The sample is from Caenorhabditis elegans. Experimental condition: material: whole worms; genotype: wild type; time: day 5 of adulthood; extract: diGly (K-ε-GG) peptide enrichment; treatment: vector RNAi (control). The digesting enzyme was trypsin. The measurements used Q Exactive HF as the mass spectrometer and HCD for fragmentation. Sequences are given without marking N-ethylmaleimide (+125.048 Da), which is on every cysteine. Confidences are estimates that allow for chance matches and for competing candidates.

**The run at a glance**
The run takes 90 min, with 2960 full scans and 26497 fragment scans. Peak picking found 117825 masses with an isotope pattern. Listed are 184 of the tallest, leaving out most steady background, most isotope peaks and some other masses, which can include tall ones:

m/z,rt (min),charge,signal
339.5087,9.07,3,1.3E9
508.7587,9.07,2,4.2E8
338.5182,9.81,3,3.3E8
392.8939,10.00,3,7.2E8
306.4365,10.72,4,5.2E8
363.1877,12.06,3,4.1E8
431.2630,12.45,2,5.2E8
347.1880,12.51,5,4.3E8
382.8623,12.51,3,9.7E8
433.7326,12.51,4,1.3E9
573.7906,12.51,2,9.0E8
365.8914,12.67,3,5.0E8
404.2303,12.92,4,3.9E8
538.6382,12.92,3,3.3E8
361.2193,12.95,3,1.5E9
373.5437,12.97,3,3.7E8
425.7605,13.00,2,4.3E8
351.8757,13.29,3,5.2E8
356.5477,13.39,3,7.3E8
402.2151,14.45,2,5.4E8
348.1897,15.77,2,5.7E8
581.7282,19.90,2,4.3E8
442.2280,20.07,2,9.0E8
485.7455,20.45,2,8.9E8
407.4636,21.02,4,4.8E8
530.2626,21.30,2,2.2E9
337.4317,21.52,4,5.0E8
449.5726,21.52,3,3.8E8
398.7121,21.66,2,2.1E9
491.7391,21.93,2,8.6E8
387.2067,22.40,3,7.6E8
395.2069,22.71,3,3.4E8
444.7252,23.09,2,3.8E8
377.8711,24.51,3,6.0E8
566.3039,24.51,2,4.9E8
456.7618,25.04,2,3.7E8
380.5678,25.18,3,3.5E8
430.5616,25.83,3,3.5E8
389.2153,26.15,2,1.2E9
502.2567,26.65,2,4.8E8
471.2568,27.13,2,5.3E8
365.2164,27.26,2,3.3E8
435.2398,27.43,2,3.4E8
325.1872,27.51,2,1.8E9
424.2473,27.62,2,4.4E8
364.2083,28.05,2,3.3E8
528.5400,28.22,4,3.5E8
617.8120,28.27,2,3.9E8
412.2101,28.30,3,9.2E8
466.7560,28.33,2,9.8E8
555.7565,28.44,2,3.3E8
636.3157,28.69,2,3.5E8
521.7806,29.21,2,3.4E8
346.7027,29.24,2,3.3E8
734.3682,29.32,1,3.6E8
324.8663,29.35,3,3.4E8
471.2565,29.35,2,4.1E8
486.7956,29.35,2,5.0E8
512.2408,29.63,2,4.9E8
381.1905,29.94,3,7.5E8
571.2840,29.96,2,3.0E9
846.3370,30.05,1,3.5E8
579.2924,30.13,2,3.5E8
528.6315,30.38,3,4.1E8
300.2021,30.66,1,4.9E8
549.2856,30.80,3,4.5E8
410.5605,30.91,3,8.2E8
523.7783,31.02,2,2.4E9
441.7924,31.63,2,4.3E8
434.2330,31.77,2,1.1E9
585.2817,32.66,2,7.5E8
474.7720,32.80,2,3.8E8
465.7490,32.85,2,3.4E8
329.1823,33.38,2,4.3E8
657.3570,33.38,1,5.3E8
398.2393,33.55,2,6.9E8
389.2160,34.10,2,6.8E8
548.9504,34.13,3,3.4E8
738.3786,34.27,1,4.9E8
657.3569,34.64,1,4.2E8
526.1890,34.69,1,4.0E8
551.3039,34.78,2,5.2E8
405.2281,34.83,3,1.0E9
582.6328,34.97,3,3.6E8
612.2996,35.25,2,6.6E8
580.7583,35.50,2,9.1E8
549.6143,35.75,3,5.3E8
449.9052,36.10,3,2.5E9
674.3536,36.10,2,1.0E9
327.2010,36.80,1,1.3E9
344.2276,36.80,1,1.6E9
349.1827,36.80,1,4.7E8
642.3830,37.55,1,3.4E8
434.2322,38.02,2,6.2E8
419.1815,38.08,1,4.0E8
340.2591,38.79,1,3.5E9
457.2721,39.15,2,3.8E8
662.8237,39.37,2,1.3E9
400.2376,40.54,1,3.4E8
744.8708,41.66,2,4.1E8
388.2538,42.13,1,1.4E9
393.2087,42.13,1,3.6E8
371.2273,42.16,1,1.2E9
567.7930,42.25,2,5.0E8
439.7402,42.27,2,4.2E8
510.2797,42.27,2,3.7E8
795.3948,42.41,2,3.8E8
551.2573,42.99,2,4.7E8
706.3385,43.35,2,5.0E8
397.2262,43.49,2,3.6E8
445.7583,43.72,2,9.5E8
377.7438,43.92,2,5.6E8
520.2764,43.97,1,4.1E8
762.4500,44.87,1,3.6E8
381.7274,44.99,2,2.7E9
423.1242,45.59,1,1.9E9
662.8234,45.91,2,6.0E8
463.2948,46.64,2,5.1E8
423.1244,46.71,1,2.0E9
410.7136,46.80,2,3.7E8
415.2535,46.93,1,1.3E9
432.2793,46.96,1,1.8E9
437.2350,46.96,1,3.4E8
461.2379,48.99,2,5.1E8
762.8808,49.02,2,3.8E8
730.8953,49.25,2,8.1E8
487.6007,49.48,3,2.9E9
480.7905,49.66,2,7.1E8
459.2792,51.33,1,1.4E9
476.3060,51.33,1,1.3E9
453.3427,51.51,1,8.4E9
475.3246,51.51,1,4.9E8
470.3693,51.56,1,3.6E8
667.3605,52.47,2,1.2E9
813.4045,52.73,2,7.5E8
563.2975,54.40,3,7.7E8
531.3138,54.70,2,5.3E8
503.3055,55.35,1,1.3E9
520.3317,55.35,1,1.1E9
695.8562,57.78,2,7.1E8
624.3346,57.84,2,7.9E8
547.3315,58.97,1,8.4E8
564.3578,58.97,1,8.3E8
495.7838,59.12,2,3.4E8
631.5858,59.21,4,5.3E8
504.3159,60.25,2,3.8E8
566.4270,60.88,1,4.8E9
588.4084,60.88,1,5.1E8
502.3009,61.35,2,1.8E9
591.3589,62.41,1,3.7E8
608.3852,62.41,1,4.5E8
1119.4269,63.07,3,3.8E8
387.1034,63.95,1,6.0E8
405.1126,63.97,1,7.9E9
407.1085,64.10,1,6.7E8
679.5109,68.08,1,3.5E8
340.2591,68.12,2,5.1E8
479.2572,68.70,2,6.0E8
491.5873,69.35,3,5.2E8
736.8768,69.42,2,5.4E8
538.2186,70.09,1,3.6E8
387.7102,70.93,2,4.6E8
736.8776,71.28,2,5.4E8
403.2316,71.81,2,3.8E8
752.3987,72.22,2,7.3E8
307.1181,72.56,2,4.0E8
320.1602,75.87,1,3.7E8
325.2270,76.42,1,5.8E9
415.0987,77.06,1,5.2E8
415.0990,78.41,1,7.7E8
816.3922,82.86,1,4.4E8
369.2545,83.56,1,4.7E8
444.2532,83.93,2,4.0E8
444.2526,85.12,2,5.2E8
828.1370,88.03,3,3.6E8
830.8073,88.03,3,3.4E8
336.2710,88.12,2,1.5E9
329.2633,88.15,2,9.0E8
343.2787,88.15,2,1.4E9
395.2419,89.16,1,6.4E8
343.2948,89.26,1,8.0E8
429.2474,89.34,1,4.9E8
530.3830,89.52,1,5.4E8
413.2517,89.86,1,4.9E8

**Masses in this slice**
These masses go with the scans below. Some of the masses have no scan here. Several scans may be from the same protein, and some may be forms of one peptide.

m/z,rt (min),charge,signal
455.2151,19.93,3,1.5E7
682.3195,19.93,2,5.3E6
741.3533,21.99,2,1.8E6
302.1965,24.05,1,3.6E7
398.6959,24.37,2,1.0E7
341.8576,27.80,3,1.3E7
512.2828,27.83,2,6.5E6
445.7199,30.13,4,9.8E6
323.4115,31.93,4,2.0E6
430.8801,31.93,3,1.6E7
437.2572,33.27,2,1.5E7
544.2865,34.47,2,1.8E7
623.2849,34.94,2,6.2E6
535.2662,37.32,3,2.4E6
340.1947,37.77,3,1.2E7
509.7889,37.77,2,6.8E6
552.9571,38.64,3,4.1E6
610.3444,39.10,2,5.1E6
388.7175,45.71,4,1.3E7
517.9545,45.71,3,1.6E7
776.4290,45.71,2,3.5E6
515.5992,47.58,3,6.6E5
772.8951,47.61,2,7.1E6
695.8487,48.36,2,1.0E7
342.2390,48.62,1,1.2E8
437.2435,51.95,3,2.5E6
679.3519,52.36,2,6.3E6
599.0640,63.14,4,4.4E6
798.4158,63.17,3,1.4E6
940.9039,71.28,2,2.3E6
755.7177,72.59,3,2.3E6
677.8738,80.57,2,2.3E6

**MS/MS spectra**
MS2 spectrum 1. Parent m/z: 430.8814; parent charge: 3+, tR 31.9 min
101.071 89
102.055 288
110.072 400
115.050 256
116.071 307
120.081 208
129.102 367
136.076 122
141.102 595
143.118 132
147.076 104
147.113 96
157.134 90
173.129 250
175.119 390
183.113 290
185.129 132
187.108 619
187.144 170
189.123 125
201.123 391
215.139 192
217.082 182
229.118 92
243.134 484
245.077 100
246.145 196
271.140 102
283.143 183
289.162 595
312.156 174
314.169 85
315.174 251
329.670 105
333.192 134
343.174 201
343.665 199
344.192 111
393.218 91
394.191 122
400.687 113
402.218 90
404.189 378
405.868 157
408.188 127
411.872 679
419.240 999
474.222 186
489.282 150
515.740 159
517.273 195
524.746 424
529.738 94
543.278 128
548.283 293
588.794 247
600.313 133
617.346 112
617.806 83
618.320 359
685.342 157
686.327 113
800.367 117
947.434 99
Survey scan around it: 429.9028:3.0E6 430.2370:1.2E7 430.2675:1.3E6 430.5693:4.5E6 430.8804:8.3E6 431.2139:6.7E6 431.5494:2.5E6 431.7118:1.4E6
Rank 1: K[+114.0429]TFDHEPFR
Confidence: very high
Also possible: none
Protein: MARVEL domain-containing protein (CELE_F17H10.2, Q19531)
Identified fragments:
102.055: imm(E)
110.072: imm(H)
120.081: imm(F)
175.119: y1
343.174: y5^2+
344.192: b2
400.687: y6^2+
402.218: y3-NH3
419.240: y3
474.222: y7^2+
515.740: y8-H2O^2+
524.746: y8^2+
548.283: y4
685.342: y5
800.367: y6
947.434: y7

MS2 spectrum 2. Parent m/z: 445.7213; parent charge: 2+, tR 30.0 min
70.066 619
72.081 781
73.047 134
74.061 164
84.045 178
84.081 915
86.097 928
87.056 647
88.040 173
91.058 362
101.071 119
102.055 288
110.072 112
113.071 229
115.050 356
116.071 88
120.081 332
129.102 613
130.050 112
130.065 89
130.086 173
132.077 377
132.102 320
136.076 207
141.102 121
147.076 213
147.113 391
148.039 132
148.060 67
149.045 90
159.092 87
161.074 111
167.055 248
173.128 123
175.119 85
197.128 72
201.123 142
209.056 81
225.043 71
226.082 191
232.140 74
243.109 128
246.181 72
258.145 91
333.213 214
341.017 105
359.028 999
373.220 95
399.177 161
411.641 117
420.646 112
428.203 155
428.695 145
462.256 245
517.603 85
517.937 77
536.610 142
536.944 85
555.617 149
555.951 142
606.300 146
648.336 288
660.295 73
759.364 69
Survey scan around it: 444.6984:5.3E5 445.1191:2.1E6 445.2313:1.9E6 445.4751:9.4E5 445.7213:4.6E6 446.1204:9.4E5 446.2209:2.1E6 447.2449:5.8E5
Rank 1: NQWESVK
Confidence: high
Also possible: none
Protein: Glucosidase 2 subunit beta (CELE_ZK1307.8, G5EC87)
Identified fragments:
72.081: imm(V)
84.045: imm(E-H2O)
84.081: imm(K-NH3)
87.056: a1
101.071: imm(Q)
102.055: imm(E)
129.102: y1-H2O
130.086: y1-NH3
147.113: y1
159.092: imm(W)
226.082: b2-NH3
243.109: b2
246.181: y2
333.213: y3
462.256: y4
648.336: y5
759.364: y6-NH3

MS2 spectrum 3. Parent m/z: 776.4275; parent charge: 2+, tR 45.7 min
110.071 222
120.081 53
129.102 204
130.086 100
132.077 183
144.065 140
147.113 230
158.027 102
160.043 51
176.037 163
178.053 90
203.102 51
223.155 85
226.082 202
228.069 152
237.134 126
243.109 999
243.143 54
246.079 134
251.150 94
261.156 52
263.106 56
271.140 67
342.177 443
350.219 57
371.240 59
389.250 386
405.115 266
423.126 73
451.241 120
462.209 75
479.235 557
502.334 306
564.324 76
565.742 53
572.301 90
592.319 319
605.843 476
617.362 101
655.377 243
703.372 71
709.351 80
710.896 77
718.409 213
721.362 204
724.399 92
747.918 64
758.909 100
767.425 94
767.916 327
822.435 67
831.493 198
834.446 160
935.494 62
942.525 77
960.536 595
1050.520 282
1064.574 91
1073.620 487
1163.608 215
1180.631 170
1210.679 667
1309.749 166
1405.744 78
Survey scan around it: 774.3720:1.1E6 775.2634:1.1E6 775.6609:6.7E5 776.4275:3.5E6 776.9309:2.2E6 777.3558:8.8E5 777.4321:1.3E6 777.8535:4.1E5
Rank 1: NQVHIEITDLK[+114.0429]K
Confidence: very high
Also possible: none
Protein: MARVEL domain-containing protein (CELE_F17H10.2, Q19531)
Identified fragments:
110.071: imm(H)
129.102: y1-H2O
130.086: y1-NH3
147.113: y1
223.155: int. HI-CO
226.082: b2-NH3
237.134: int. VH
243.109: b2
251.150: int. HI
342.177: b3
350.219: int. VHI
371.240: y2-H2O
389.250: y2
451.241: a4
462.209: b4-NH3
479.235: b4
502.334: y3
564.324: a5
572.301: int. TDLK[+114.0429]
592.319: b5
605.843: y9^2+
617.362: y4
655.377: y10^2+
703.372: b11^2+
710.896: y11-NH3^2+
718.409: y5
721.362: b6
767.425: parent-H2O^2+
767.916: parent-NH3^2+
831.493: y6
834.446: b7
935.494: b8
942.525: y7-H2O
960.536: y7
1050.520: b9
1073.620: y8
1163.608: b10
1210.679: y9
1309.749: y10
1405.744: b11

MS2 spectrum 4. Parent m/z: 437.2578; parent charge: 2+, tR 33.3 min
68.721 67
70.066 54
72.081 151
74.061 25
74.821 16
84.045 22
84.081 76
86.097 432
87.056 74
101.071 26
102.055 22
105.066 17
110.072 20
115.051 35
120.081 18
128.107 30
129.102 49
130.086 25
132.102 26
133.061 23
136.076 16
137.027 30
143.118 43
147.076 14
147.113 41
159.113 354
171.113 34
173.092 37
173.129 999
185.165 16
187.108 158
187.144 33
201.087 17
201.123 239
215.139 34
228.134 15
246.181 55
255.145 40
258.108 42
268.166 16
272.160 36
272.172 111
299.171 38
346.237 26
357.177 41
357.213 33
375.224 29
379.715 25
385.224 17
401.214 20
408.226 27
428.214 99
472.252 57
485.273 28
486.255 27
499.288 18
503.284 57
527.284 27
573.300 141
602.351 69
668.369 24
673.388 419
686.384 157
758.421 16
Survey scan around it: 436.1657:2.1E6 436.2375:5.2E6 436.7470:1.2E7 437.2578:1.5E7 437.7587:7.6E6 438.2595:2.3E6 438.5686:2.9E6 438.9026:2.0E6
Rank 1: SIAVQEVK
Confidence: very high
Also possible: none
Protein: Cuticle protein (CELE_E04F6.8, Q19063)
Identified fragments:
72.081: imm(V)
84.045: imm(E-H2O)
84.081: imm(K-NH3)
86.097: imm(L/I)
101.071: imm(Q)
102.055: imm(E)
129.102: y1-H2O
130.086: y1-NH3
143.118: int. AV-CO
147.113: y1
171.113: int. AV
173.129: a2
201.123: b2
228.134: int. VQ
246.181: y2
258.108: int. QE
272.160: b3
299.171: int. AVQ
357.177: int. VQE
357.213: y3-H2O
375.224: y3
385.224: y7-NH3^2+
428.214: int. AVQE
485.273: y4-H2O
486.255: y4-NH3
499.288: b5
503.284: y4
602.351: y5
673.388: y6

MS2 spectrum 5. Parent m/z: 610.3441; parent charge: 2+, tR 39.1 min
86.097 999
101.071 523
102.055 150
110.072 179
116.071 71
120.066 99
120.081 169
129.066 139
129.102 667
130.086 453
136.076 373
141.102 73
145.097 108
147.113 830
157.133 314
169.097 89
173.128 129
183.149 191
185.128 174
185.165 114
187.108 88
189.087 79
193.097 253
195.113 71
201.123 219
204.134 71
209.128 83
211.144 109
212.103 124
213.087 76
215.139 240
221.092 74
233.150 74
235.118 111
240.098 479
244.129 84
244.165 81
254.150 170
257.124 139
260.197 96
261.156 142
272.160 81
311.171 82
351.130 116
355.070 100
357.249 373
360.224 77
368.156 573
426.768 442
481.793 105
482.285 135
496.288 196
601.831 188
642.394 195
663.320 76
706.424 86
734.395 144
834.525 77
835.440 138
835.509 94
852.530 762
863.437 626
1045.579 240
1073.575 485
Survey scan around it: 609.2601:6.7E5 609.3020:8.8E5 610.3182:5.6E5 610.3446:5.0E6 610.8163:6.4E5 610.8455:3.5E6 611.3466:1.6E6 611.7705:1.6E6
Rank 1: [-17.0265]-QQQPIREPLK
Confidence: very high
Also possible: none
Protein: TPX2 domain-containing protein (tpxl-1, G5EDE7)
Identified fragments:
86.097: imm(L/I)
101.071: imm(Q)
102.055: imm(E)
129.102: y1-H2O
130.086: y1-NH3
147.113: y1
183.149: int. PI-CO
211.144: int. PI
212.103: a2
240.098: b2
257.124: int. QQ
260.197: y2
351.130: b3-NH3
357.249: y3
368.156: b3
426.768: y7^2+
481.793: y8-H2O^2+
482.285: y8-NH3^2+
496.288: int. PIRE
601.831: parent-NH3^2+
642.394: y5
706.424: int. PIREPL
734.395: b6
834.525: y7-H2O
835.440: a7
835.509: y7-NH3
852.530: y7
863.437: b7
1045.579: a9
1073.575: b9

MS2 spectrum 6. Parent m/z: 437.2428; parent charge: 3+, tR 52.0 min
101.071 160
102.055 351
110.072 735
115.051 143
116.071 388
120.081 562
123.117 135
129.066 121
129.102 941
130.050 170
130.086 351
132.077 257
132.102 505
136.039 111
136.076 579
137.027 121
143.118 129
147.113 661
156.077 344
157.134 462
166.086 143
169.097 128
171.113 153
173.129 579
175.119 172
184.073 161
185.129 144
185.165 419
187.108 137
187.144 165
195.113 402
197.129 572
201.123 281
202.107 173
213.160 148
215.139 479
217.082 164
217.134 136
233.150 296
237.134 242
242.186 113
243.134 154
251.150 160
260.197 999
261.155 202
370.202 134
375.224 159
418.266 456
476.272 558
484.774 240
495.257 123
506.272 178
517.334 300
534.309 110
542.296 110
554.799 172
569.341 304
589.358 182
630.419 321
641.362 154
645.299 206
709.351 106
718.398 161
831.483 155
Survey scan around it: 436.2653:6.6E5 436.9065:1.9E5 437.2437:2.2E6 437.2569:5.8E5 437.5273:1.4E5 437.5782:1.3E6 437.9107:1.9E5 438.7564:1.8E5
Relative to scan 3, the neutral mass is about 242.13 Da lighter. The peaks in common include that scan's y1. Shifted by that mass: that scan's y3 to 260.197 (y2 here), y4 to 375.224 (y3 here), y5 to 476.272 (y4 here), y6 to 589.358 (y5 here), y7 to 718.398 (y6 here).
Rank 1: NQVHIEITDLK
Confidence: very high
Also possible: none
Protein: MARVEL domain-containing protein (CELE_F17H10.2, Q19531)
Identified fragments:
101.071: imm(Q)
102.055: imm(E)
110.072: imm(H)
129.102: y1-H2O
130.086: y1-NH3
147.113: y1
242.186: y2-H2O
260.197: y2
375.224: y3
476.272: y4
484.774: y8^2+
534.309: y9^2+
589.358: y5
718.398: y6
831.483: y7

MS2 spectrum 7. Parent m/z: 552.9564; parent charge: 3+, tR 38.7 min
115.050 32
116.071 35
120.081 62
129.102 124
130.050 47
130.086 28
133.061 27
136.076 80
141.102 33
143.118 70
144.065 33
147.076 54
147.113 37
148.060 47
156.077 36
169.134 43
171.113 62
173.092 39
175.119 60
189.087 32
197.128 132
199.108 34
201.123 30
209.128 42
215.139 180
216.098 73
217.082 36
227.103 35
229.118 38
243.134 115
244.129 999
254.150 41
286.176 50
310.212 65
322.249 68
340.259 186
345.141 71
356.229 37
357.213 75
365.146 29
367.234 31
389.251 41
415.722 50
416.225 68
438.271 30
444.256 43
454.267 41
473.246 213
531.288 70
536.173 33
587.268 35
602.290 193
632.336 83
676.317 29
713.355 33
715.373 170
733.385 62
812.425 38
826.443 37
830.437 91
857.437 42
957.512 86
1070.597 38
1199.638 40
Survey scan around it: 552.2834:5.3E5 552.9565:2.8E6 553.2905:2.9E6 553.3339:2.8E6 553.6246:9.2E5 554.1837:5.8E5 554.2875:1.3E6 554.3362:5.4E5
Rank 1: IESQEIK[+114.0429]LEGGPSR
Confidence: very high
Also possible: none
Protein: Protein SYS1 homolog (CELE_T03F1.12, Q8I7G0)
Identified fragments:
175.119: y1
215.139: a2
243.134: b2
345.141: int. ESQ
416.225: y4
473.246: y5
587.268: b5
602.290: y6
715.373: y7
957.512: y8
1070.597: y9
1199.638: y10

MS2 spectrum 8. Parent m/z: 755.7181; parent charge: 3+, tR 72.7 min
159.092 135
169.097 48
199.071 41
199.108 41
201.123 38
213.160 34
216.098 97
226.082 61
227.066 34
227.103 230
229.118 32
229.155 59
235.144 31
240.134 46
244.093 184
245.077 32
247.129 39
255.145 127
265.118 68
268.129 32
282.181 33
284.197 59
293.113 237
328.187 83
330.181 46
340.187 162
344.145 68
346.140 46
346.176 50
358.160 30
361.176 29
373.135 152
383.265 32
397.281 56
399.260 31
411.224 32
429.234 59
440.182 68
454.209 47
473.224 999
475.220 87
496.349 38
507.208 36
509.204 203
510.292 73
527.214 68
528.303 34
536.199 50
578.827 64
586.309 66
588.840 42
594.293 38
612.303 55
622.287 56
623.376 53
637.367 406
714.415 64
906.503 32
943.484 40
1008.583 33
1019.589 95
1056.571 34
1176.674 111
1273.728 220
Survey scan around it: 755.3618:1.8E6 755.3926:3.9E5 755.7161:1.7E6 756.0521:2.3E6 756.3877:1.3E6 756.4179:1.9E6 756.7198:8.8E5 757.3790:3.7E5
Rank 1: NEEYVEDLPPAGK[+114.0429]VELIHV
Confidence: high
Also possible: none
Protein: Uncharacterized protein (CELE_W05B5.1, F5GUH2)
Identified fragments:
216.098: a2
226.082: b2-H2O
227.066: b2-NH3
244.093: b2
255.145: y2
344.145: int. VED
358.160: int. EDL
373.135: b3
507.208: int. YVED
536.199: b4
588.840: y10^2+
637.367: y11^2+
1008.583: y8
1176.674: y10
1273.728: y11

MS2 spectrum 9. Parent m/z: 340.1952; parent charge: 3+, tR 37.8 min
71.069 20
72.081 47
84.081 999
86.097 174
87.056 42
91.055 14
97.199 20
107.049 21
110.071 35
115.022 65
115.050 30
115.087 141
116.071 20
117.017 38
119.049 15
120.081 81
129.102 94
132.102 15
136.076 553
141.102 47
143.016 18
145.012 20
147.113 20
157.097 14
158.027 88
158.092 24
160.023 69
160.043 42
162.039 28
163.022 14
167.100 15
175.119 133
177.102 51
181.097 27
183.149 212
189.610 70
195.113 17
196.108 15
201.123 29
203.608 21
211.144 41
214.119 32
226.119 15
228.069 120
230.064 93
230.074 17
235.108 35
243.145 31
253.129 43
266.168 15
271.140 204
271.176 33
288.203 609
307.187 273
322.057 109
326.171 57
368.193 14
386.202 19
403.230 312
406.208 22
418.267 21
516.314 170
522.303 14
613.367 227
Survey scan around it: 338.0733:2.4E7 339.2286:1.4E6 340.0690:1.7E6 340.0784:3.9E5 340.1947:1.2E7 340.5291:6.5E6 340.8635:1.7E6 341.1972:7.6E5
Rank 1: KYGGPLEVR
Confidence: high
Also possible: none
Protein: Alcohol dehydrogenase 2 (sodh-2, O45687)
Identified fragments:
72.081: imm(V)
84.081: imm(K-NH3)
86.097: imm(L/I)
136.076: imm(Y)
158.092: y1-NH3
175.119: y1
203.608: b4^2+
307.187: y5^2+
386.202: y3-NH3
403.230: y3
406.208: b4
516.314: y4
613.367: y5

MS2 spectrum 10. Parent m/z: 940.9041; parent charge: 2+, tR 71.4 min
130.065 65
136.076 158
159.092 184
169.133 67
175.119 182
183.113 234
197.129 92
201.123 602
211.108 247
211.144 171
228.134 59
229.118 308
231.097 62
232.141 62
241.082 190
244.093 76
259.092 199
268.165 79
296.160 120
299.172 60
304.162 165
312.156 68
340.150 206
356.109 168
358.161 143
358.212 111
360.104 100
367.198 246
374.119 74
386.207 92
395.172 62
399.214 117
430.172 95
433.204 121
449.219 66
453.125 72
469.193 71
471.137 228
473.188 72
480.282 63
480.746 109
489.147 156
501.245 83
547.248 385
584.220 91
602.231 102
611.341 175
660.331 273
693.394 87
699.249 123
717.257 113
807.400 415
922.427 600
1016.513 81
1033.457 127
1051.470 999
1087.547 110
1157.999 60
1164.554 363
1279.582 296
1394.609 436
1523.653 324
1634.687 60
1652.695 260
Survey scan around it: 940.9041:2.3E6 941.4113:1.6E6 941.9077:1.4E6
Rank 1: EVEEDDIEDFLNEER
Confidence: very high
Also possible: none
Protein: Suppressor of presenilin-2 (spr-2, Q18240)
Identified fragments:
175.119: y1
201.123: a2
211.108: b2-H2O
228.134: int. LN
229.118: b2
231.097: int. EE-CO
241.082: int. EE-H2O
244.093: int. NE
259.092: int. EE
304.162: y2
340.150: b3-H2O
356.109: int. EED-H2O
358.161: b3
360.104: int. EDD
374.119: int. EED
433.204: y3
469.193: b4-H2O
473.188: int. VEED
489.147: int. EEDD
547.248: y4
584.220: b5-H2O
602.231: b5
660.331: y5
699.249: b6-H2O
717.257: b6
807.400: y6
922.427: y7
1033.457: y8-H2O
1051.470: y8
1164.554: y9
1279.582: y10
1394.609: y11
1523.653: y12
1634.687: y13-H2O
1652.695: y13

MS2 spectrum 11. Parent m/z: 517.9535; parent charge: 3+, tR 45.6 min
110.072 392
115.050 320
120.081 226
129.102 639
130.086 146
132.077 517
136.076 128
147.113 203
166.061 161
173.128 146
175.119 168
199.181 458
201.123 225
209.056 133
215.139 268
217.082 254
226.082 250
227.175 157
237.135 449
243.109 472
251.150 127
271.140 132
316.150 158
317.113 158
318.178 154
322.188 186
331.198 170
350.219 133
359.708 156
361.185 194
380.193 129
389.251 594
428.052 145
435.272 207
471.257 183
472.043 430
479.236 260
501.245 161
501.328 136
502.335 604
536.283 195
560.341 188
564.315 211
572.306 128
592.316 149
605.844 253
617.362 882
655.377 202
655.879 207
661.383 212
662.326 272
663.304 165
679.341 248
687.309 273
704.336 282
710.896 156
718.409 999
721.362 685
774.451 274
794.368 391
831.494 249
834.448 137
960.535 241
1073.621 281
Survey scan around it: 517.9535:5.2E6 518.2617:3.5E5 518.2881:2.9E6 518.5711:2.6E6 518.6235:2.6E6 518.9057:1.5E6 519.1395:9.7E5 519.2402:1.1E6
Same neutral mass as scan 3, at another charge and at about the same time. Recurring here: that scan's y3, y4, y5, y6, y7, y8, y9^2+ and y10^2+.
Rank 1: NQVHIEITDLK[+114.0429]K
Confidence: very high
Also possible: none
Protein: MARVEL domain-containing protein (CELE_F17H10.2, Q19531)
Identified fragments:
110.072: imm(H)
129.102: y1-H2O
130.086: y1-NH3
147.113: y1
215.139: int. IT
217.082: int. TD
226.082: b2-NH3
237.135: int. VH
243.109: b2
251.150: int. HI
350.219: int. VHI
359.708: y5^2+
361.185: b6^2+
380.193: int. HIE
389.251: y2
471.257: int. DLK[+114.0429]
479.236: b4
502.335: y3
572.306: int. TDLK[+114.0429]
592.316: b5
605.844: y9^2+
617.362: y4
655.377: y10^2+
655.879: y10^2+ isotope
704.336: b6-NH3
710.896: y11-NH3^2+
718.409: y5
721.362: b6
831.494: y6
834.448: b7
960.535: y7
1073.621: y8

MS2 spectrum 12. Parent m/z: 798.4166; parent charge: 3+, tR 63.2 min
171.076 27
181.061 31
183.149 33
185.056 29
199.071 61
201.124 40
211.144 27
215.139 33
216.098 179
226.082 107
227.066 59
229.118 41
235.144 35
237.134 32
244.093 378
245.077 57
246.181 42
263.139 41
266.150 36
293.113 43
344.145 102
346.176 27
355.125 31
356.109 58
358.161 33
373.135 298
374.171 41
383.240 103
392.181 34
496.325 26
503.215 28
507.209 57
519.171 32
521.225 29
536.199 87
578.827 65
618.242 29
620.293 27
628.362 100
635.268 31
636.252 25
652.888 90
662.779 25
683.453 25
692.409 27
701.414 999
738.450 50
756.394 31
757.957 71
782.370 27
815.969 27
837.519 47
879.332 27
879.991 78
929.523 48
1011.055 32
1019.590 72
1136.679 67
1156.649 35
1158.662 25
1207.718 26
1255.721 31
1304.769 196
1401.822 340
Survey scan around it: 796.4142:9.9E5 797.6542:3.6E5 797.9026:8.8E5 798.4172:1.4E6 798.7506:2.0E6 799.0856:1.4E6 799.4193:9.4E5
Compared with scan 8, this peptide measures about 128.10 Da heavier. The peaks in common include that scan's b2, b3 and b4. Moved by the same mass, divided by the ion's charge: that scan's y2 to 383.240 (y3 here), y8 to 1136.679 (y9 here), y10 to 1304.769 (y11 here), y10^2+ to 652.888 (y11^2+ here), y11 to 1401.822 (y12 here).
Rank 1: NEEYVEDLPPAGK[+114.0429]VELIHVK
Confidence: very high
Also possible: none
Protein: Uncharacterized protein (CELE_W05B5.1, F5GUH2)
Identified fragments:
183.149: int. LP-CO
201.124: int. VE-CO
211.144: int. LP
216.098: a2
226.082: b2-H2O
227.066: b2-NH3
229.118: int. VE
235.144: int. YV-CO
237.134: int. HV
244.093: b2
245.077: int. ED
246.181: y2
263.139: int. YV
266.150: int. PPA
293.113: int. EY
344.145: int. VED
355.125: b3-H2O
356.109: b3-NH3
358.161: int. EDL
373.135: b3
374.171: int. EYV-H2O
383.240: y3
392.181: int. EYV
496.325: y4
507.209: int. YVED
519.171: b4-NH3
521.225: int. EEYV
536.199: b4
618.242: b5-NH3
635.268: b5
652.888: y11^2+
692.409: y12-H2O^2+
701.414: y12^2+
738.450: y6
757.957: y13^2+
837.519: y7
879.332: b7
879.991: y15^2+
929.523: y16^2+
1011.055: y17^2+
1136.679: y9
1207.718: y10
1304.769: y11
1401.822: y12

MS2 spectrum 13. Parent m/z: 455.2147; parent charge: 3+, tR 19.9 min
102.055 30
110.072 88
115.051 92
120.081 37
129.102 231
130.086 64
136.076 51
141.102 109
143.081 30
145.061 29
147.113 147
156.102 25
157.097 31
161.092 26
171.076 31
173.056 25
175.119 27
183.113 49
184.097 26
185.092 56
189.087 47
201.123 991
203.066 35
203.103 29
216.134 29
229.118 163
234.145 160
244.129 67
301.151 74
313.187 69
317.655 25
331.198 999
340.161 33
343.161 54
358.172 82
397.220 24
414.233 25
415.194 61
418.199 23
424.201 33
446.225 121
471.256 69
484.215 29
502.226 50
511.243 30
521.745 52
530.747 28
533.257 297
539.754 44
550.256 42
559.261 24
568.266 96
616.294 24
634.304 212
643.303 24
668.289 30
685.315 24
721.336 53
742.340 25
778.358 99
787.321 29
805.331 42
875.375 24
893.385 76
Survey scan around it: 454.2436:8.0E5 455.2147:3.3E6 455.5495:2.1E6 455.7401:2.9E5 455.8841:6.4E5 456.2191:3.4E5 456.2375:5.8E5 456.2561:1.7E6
Rank 1: DLK[+114.0429]DGSTSDPSK
Confidence: very high
Also possible: none
Protein: Matrix-remodeling-associated protein 7 (C30G7.4, Q564Y2)
Identified fragments:
129.102: y1-H2O
130.086: y1-NH3
145.061: int. GS
147.113: y1
157.097: y3-H2O^2+
161.092: int. ST-CO
171.076: int. ST-H2O
173.056: int. DG
185.092: int. PS
189.087: int. ST
201.123: a2
203.066: int. SD
216.134: y2-H2O
229.118: b2
234.145: y2
313.187: y3-H2O
317.655: y6^2+
331.198: y3
358.172: int. K[+114.0429]D
415.194: int. K[+114.0429]DG
446.225: y4
471.256: b3
502.226: int. K[+114.0429]DGS
533.257: y5
559.261: y10-H2O^2+
568.266: y10^2+
616.294: y6-H2O
634.304: y6
643.303: b5
721.336: y7
778.358: y8
875.375: y9-H2O
893.385: y9

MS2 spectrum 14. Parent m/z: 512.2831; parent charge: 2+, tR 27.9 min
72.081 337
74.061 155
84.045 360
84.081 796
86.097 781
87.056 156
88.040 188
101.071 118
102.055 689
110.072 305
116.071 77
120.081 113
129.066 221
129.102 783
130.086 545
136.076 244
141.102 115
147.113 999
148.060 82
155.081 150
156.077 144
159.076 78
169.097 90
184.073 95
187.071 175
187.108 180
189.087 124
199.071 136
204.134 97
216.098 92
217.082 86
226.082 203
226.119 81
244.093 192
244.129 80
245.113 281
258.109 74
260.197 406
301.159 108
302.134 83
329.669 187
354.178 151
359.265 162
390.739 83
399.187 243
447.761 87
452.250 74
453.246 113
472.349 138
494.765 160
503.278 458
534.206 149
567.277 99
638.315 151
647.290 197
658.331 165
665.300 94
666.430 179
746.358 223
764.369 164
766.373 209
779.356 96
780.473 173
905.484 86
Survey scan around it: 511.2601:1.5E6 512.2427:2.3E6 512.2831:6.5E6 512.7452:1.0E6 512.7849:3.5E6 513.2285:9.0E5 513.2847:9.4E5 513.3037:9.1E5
Rank 1: ENNGHLVIK
Confidence: very high
Also possible: none
Protein: Cuticle protein (CELE_E04F6.8, Q19063)
Identified fragments:
72.081: imm(V)
84.045: imm(E-H2O)
84.081: imm(K-NH3)
86.097: imm(L/I)
87.056: imm(N)
102.055: a1
110.072: imm(H)
129.102: y1-H2O
130.086: y1-NH3
147.113: y1
216.098: a2
226.082: b2-H2O
244.093: b2
260.197: y2
359.265: y3
390.739: y7^2+
447.761: y8^2+
472.349: y4
503.278: parent-H2O^2+
534.206: b5-H2O
647.290: b6-H2O
665.300: b6
666.430: y6
746.358: b7-H2O
764.369: b7
780.473: y7

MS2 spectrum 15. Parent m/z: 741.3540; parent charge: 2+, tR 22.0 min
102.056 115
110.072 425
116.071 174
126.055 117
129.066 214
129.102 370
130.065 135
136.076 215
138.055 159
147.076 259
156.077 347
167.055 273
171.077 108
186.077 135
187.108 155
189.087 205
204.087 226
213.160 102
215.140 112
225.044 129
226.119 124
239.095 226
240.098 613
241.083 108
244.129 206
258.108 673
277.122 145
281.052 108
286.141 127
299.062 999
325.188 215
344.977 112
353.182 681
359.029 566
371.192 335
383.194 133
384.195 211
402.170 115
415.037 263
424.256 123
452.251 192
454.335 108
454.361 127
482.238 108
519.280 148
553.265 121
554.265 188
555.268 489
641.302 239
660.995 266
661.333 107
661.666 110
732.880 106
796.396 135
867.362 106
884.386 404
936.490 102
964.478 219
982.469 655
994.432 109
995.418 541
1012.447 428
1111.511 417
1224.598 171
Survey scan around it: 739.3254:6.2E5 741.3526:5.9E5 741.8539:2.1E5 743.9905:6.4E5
Rank 1: EQLVQNEK[+114.0429]NEH
Confidence: very high
Also possible: none
Protein: Uncharacterized protein (CELE_W05B5.1, F5GUH2)
Identified fragments:
102.056: a1
110.072: imm(H)
156.077: y1
240.098: b2-H2O
241.083: b2-NH3
258.108: b2
353.182: b3-H2O
371.192: b3
452.251: b4-H2O
641.302: y4
867.362: y6-NH3
884.386: y6
994.432: y7-H2O
995.418: y7-NH3
1012.447: y7
1111.511: y8
1224.598: y9

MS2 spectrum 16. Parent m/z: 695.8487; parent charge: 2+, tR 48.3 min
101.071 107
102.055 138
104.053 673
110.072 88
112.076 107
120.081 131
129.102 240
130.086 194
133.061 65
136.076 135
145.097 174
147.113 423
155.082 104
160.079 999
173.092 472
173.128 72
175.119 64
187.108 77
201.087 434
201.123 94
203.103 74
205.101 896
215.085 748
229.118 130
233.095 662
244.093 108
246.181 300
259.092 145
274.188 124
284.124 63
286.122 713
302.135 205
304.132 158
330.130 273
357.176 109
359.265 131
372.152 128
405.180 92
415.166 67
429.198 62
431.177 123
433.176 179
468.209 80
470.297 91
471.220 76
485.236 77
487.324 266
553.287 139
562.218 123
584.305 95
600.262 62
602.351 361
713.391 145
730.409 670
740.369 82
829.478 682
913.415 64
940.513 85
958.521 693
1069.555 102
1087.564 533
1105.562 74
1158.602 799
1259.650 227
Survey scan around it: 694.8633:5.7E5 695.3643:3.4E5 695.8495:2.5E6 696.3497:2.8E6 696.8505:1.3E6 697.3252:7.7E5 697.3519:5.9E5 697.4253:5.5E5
Rank 1: MTAEEVQDQIVK
Confidence: very high
Also possible: none
Protein: Small ribosomal subunit protein uS15 (rps-13, P51404)
Identified fragments:
101.071: imm(Q)
102.055: imm(E)
104.053: imm(M)
129.102: y1-H2O
130.086: y1-NH3
145.097: int. TA-CO
147.113: y1
155.082: int. TA-H2O
173.092: int. TA
201.087: int. AE
201.123: int. EV-CO
205.101: a2
215.085: b2-H2O
229.118: int. EV
233.095: b2
244.093: int. QD
246.181: y2
259.092: int. EE
284.124: int. TAE-H2O
286.122: b3-H2O
302.135: int. TAE
304.132: b3
330.130: int. AEE
357.176: int. EVQ
359.265: y3
372.152: int. QDQ
405.180: a4
415.166: b4-H2O
429.198: int. AEEV
431.177: int. TAEE
433.176: b4
470.297: y4-NH3
471.220: int. VQDQ
485.236: int. QDQI
487.324: y4
562.218: b5
602.351: y5
730.409: y6
829.478: y7
940.513: y8-H2O
958.521: y8
1069.555: y9-H2O
1087.564: y9
1158.602: y10
1259.650: y11

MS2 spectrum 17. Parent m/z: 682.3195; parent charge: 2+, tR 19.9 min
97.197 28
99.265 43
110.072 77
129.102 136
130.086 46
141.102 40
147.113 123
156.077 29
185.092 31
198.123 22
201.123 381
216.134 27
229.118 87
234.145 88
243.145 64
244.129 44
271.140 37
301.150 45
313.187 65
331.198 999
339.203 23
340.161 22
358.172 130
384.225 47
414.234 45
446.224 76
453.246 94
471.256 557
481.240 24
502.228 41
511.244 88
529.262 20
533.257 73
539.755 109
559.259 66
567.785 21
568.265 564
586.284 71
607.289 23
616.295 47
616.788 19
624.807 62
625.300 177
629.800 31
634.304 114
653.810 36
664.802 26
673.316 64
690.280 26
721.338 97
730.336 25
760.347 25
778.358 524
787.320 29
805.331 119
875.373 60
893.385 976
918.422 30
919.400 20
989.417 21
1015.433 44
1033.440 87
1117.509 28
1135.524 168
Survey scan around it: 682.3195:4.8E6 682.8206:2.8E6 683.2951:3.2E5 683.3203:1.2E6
The same neutral mass as scan 13, in a different charge state and at about the same time. Recurring here: that scan's y3, y4, y5, y6, y7, y8, y9 and y10^2+.
Rank 1: DLK[+114.0429]DGSTSDPSK
Confidence: very high
Also possible: none
Protein: Matrix-remodeling-associated protein 7 (C30G7.4, Q564Y2)
Identified fragments:
129.102: y1-H2O
130.086: y1-NH3
147.113: y1
185.092: int. PS
201.123: a2
216.134: y2-H2O
229.118: b2
234.145: y2
313.187: y3-H2O
331.198: y3
358.172: int. K[+114.0429]D
446.224: y4
453.246: b3-H2O
471.256: b3
502.228: int. K[+114.0429]DGS
533.257: y5
559.259: y10-H2O^2+
568.265: y10^2+
586.284: b4
616.295: y6-H2O
624.807: y11^2+
625.300: b5-H2O
634.304: y6
673.316: parent-H2O^2+
721.338: y7
730.336: b6
760.347: y8-H2O
778.358: y8
875.373: y9-H2O
893.385: y9
918.422: b8
1015.433: b9-H2O
1033.440: b9
1117.509: y10-H2O
1135.524: y10

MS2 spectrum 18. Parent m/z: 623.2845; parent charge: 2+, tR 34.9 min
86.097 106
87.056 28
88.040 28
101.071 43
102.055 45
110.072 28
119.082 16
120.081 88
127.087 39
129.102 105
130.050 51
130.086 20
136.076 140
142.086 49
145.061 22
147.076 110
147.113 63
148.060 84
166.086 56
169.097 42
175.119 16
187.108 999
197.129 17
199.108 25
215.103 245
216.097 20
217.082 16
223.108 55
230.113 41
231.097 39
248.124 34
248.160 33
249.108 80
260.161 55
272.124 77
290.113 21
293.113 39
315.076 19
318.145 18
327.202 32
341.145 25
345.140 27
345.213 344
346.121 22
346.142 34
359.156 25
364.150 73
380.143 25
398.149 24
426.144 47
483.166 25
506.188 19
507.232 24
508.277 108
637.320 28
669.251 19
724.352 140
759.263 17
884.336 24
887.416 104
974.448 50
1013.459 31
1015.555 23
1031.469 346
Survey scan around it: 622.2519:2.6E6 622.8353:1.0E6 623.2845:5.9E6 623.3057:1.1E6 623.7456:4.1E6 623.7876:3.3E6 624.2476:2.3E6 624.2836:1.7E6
Rank 1: DVGSYSEYPTK
Confidence: very high
Also possible: none
Protein: Cuticle protein (CELE_E04F6.8, Q19063)
Identified fragments:
88.040: a1
102.055: imm(E)
129.102: y1-H2O
130.086: y1-NH3
136.076: imm(Y)
145.061: int. GS
147.113: y1
187.108: a2
199.108: int. PT
215.103: b2
217.082: int. SE
248.160: y2
272.124: b3
293.113: int. EY
327.202: y3-H2O
341.145: b4-H2O
345.213: y3
359.156: b4
380.143: int. YSE
507.232: y9-H2O^2+
508.277: y4
637.320: y5
724.352: y6
887.416: y7
974.448: y8
1013.459: y9-H2O
1031.469: y9

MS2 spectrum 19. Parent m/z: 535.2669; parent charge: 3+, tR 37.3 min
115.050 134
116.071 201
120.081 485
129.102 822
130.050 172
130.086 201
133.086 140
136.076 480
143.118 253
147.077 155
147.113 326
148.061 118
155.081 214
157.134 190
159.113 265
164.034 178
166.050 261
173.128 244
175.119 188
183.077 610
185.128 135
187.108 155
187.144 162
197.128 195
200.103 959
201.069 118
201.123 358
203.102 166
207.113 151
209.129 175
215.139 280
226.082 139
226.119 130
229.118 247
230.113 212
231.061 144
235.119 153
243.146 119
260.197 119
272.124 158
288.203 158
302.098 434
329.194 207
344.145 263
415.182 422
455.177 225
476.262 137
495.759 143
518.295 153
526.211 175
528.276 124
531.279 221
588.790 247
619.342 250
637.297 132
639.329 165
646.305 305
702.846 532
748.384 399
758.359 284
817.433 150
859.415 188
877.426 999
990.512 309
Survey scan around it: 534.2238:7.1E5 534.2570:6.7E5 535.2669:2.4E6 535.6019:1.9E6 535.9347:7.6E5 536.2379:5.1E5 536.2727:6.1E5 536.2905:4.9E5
Rank 1: AQLDDAIEETNKEK
Confidence: very high
Also possible: none
Protein: Myosin-11 (nmy-2, G5EBY3)
Identified fragments:
129.102: y1-H2O
130.086: y1-NH3
147.113: y1
183.077: b2-NH3
200.103: b2
302.098: int. DDA
344.145: int. LDD
415.182: int. LDDA
495.759: y8^2+
518.295: y4
526.211: b5-NH3
531.279: y9^2+
588.790: y10^2+
619.342: y5
637.297: y11-H2O^2+
646.305: y11^2+
702.846: y12^2+
748.384: y6
758.359: y13-NH3^2+
859.415: y7-H2O
877.426: y7
990.512: y8

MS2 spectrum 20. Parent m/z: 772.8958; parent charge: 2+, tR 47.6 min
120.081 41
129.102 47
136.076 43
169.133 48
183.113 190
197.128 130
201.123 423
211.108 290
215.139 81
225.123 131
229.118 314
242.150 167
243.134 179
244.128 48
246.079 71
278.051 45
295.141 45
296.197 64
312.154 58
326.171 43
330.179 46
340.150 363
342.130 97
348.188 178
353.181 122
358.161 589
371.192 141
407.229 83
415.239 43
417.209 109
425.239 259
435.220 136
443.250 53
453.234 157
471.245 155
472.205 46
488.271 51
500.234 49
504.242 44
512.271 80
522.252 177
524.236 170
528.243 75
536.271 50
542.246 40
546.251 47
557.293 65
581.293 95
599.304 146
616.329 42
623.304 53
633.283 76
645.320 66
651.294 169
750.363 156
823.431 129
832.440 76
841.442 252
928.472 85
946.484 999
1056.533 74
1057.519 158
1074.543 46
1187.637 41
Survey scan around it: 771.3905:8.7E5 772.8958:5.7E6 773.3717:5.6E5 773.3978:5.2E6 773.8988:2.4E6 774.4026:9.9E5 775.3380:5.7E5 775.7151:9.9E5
Rank 1: EVELQPVVESSK[+114.0429]S
Confidence: very high
Also possible: none
Protein: UDP-galactose transporter (nstp-5, O02345)
Identified fragments:
169.133: int. PV-CO
197.128: int. PV
201.123: a2
211.108: b2-H2O
215.139: int. EL-CO
225.123: int. EL-H2O
229.118: b2
242.150: int. LQ
243.134: int. EL
296.197: int. PVV
330.179: y2-H2O
340.150: b3-H2O
348.188: y2
353.181: int. ELQ-H2O
358.161: b3
371.192: int. ELQ
417.209: y3-H2O
425.239: int. PVVE
435.220: y3
443.250: a4
453.234: b4-H2O
471.245: b4
504.242: y4-H2O
512.271: int. PVVES
522.252: y4
546.251: int. ESSK[+114.0429]
581.293: b5-H2O
599.304: b5
633.283: y5-H2O
651.294: y5
750.363: y6
928.472: y8-H2O
946.484: y8
1056.533: y9-H2O
1057.519: y9-NH3
1074.543: y9
1187.637: y10

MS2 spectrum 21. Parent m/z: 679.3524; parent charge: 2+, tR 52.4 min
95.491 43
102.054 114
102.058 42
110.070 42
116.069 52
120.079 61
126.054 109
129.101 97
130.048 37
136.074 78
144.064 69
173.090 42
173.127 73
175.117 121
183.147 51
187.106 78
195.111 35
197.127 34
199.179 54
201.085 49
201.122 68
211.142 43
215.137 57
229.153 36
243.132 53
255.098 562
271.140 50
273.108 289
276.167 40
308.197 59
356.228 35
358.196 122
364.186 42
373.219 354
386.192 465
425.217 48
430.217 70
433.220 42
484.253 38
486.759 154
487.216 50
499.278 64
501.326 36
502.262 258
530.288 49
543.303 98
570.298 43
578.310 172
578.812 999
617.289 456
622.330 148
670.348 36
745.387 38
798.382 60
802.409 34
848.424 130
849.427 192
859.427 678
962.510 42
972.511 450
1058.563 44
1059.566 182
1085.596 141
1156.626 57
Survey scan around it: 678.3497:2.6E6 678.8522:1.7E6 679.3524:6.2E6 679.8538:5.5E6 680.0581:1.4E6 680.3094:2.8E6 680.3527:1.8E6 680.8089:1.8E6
Rank 1: [+42.0106]-TELLK[+114.0429]DEPTR
Confidence: very high
Also possible: none
Protein: Uncharacterized protein (C15A11.7, Q93211)
Identified fragments:
102.054: imm(E)
116.069: a1
144.064: b1
175.117: y1
215.137: int. EL-CO
243.132: int. EL
255.098: b2-H2O
273.108: b2
276.167: y2
356.228: int. LK[+114.0429]
358.196: a3
373.219: y3
386.192: b3
430.217: y6^2+
484.253: y4-H2O
486.759: y7^2+
487.216: int. K[+114.0429]DE
499.278: b4
502.262: y4
543.303: y8^2+
617.289: y5
670.348: parent-H2O^2+
859.427: y6
972.511: y7
1085.596: y8

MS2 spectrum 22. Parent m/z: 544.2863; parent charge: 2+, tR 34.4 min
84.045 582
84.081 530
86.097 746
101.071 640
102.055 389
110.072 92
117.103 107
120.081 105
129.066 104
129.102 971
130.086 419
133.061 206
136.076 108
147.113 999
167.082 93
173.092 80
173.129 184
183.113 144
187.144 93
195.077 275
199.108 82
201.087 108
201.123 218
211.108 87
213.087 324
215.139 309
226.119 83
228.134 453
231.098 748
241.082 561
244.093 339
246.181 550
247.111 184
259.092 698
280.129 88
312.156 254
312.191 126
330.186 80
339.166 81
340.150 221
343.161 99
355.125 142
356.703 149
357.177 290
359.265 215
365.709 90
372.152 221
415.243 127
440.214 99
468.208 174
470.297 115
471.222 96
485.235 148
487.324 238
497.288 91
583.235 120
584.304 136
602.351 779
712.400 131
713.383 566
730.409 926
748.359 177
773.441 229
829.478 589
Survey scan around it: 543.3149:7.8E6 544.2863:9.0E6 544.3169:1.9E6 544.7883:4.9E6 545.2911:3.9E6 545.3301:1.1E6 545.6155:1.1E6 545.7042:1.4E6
Against scan 16, this peptide measures about 303.12 Da lighter. The peaks in common include that scan's y1, y2, y3, y4, y5, y6 and y7. Moved by the same mass: that scan's b5 to 259.092 (b2 here).
Rank 1: EEVQDQIVK
Confidence: very high
Also possible: none
Protein: Small ribosomal subunit protein uS15 (rps-13, P51404)
Identified fragments:
84.045: imm(E-H2O)
84.081: imm(K-NH3)
86.097: imm(L/I)
101.071: imm(Q)
102.055: a1
129.102: y1-H2O
130.086: y1-NH3
147.113: y1
228.134: int. VQ
231.098: a2
241.082: b2-H2O
244.093: int. QD
246.181: y2
259.092: b2
339.166: int. EVQ-H2O
340.150: b3-H2O
343.161: int. VQD
356.703: y6-H2O^2+
357.177: int. EVQ
359.265: y3
365.709: y6^2+
372.152: int. QDQ
415.243: y7^2+
468.208: b4-H2O
470.297: y4-NH3
471.222: int. VQDQ
485.235: int. QDQI
487.324: y4
583.235: b5-H2O
602.351: y5
712.400: y6-H2O
713.383: y6-NH3
730.409: y6
829.478: y7

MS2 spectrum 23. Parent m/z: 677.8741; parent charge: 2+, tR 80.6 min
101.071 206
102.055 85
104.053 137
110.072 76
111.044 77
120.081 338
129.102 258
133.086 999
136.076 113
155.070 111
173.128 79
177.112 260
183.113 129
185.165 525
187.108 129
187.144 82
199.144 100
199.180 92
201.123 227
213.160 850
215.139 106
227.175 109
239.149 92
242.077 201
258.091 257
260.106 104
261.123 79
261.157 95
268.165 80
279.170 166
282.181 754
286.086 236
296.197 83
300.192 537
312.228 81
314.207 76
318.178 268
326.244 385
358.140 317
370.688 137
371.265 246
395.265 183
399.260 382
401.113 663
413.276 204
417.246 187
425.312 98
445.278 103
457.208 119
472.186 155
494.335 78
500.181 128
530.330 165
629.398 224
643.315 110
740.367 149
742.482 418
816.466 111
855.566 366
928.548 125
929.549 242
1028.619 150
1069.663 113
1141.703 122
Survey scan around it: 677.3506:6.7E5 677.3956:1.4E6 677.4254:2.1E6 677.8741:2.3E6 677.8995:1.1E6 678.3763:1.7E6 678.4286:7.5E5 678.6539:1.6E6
Rank 1: GCDVIIVLVGNK
Confidence: very high
Also possible: none
Protein: Ras-related protein rab-6.1 (rab-6.1, P34213)
Identified fragments:
129.102: y1-H2O
258.091: a2
261.157: y2
286.086: b2
312.228: int. VLV
318.178: y3
326.244: int. VII
401.113: b3
417.246: y4
425.312: int. VIIV
472.186: a4
500.181: b4
530.330: y5
629.398: y6
742.482: y7
855.566: y8
1069.663: y10

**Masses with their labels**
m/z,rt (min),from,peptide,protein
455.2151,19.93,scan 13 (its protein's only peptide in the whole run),DLK[+114.0429]DGSTSDPSK,C30G7.4 (rests on one peptide)
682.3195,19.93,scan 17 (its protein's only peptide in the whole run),DLK[+114.0429]DGSTSDPSK,C30G7.4 (rests on one peptide)
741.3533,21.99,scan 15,EQLVQNEK[+114.0429]NEH,Uncharacterized protein (F5GUH2)
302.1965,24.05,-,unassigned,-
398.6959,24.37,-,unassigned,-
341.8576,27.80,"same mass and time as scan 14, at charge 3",ENNGHLVIK,Cuticle protein (Q19063)
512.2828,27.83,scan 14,ENNGHLVIK,Cuticle protein (Q19063)
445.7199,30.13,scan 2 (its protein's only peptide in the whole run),NQWESVK,Glucosidase 2 subunit beta (G5EC87) (rests on one peptide)
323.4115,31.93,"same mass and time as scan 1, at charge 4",K[+114.0429]TFDHEPFR,MARVEL domain-containing protein (Q19531)
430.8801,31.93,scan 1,K[+114.0429]TFDHEPFR,MARVEL domain-containing protein (Q19531)
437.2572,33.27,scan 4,SIAVQEVK,Cuticle protein (Q19063)
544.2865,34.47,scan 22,EEVQDQIVK,rps-13
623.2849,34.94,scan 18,DVGSYSEYPTK,Cuticle protein (Q19063)
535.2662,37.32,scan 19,AQLDDAIEETNKEK,nmy-2
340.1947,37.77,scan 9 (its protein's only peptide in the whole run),KYGGPLEVR,sodh-2 (rests on one peptide)
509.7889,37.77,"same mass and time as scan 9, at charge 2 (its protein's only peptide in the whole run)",KYGGPLEVR,sodh-2 (rests on one peptide)
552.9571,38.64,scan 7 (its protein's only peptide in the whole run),IESQEIK[+114.0429]LEGGPSR,Protein SYS1 homolog (Q8I7G0) (rests on one peptide)
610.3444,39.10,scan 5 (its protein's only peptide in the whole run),[-17.0265]-QQQPIREPLK,tpxl-1 (rests on one peptide)
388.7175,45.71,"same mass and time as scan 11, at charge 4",NQVHIEITDLK[+114.0429]K,MARVEL domain-containing protein (Q19531)
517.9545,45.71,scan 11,NQVHIEITDLK[+114.0429]K,MARVEL domain-containing protein (Q19531)
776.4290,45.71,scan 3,NQVHIEITDLK[+114.0429]K,MARVEL domain-containing protein (Q19531)
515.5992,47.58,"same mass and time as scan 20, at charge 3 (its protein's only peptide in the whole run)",EVELQPVVESSK[+114.0429]S,nstp-5 (rests on one peptide)
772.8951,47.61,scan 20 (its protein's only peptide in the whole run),EVELQPVVESSK[+114.0429]S,nstp-5 (rests on one peptide)
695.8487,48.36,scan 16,MTAEEVQDQIVK,rps-13
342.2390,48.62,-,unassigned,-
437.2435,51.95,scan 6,NQVHIEITDLK,MARVEL domain-containing protein (Q19531)
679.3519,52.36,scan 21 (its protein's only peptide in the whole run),[+42.0106]-TELLK[+114.0429]DEPTR,C15A11.7 (rests on one peptide)
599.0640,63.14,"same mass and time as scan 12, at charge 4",NEEYVEDLPPAGK[+114.0429]VELIHVK,Uncharacterized protein (F5GUH2)
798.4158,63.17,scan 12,NEEYVEDLPPAGK[+114.0429]VELIHVK,Uncharacterized protein (F5GUH2)
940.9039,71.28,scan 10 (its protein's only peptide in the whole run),EVEEDDIEDFLNEER,spr-2 (rests on one peptide)
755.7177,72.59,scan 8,NEEYVEDLPPAGK[+114.0429]VELIHV,Uncharacterized protein (F5GUH2)
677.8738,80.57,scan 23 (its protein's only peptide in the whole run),GCDVIIVLVGNK,rab-6.1 (rests on one peptide)

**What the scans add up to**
- Scans 1, 3, 6 and 11: 3 peptides of MARVEL domain-containing protein (CELE_F17H10.2, Q19531). These scans cover residues 47-55 and 236-247 of its 251 residues.
- Scans 4, 14 and 18: 3 peptides of Cuticle protein (CELE_E04F6.8, Q19063). These scans cover residues 22-29, 81-89 and 95-105 of its 128 residues.
- Scans 8, 12 and 15: 3 peptides of Uncharacterized protein (CELE_W05B5.1, F5GUH2). These scans cover residues 173-183 and 197-216 of its 226 residues.
- Scans 16 and 22: 2 peptides of Small ribosomal subunit protein uS15 (rps-13, P51404). These scans cover residues 28-39 of its 151 residues.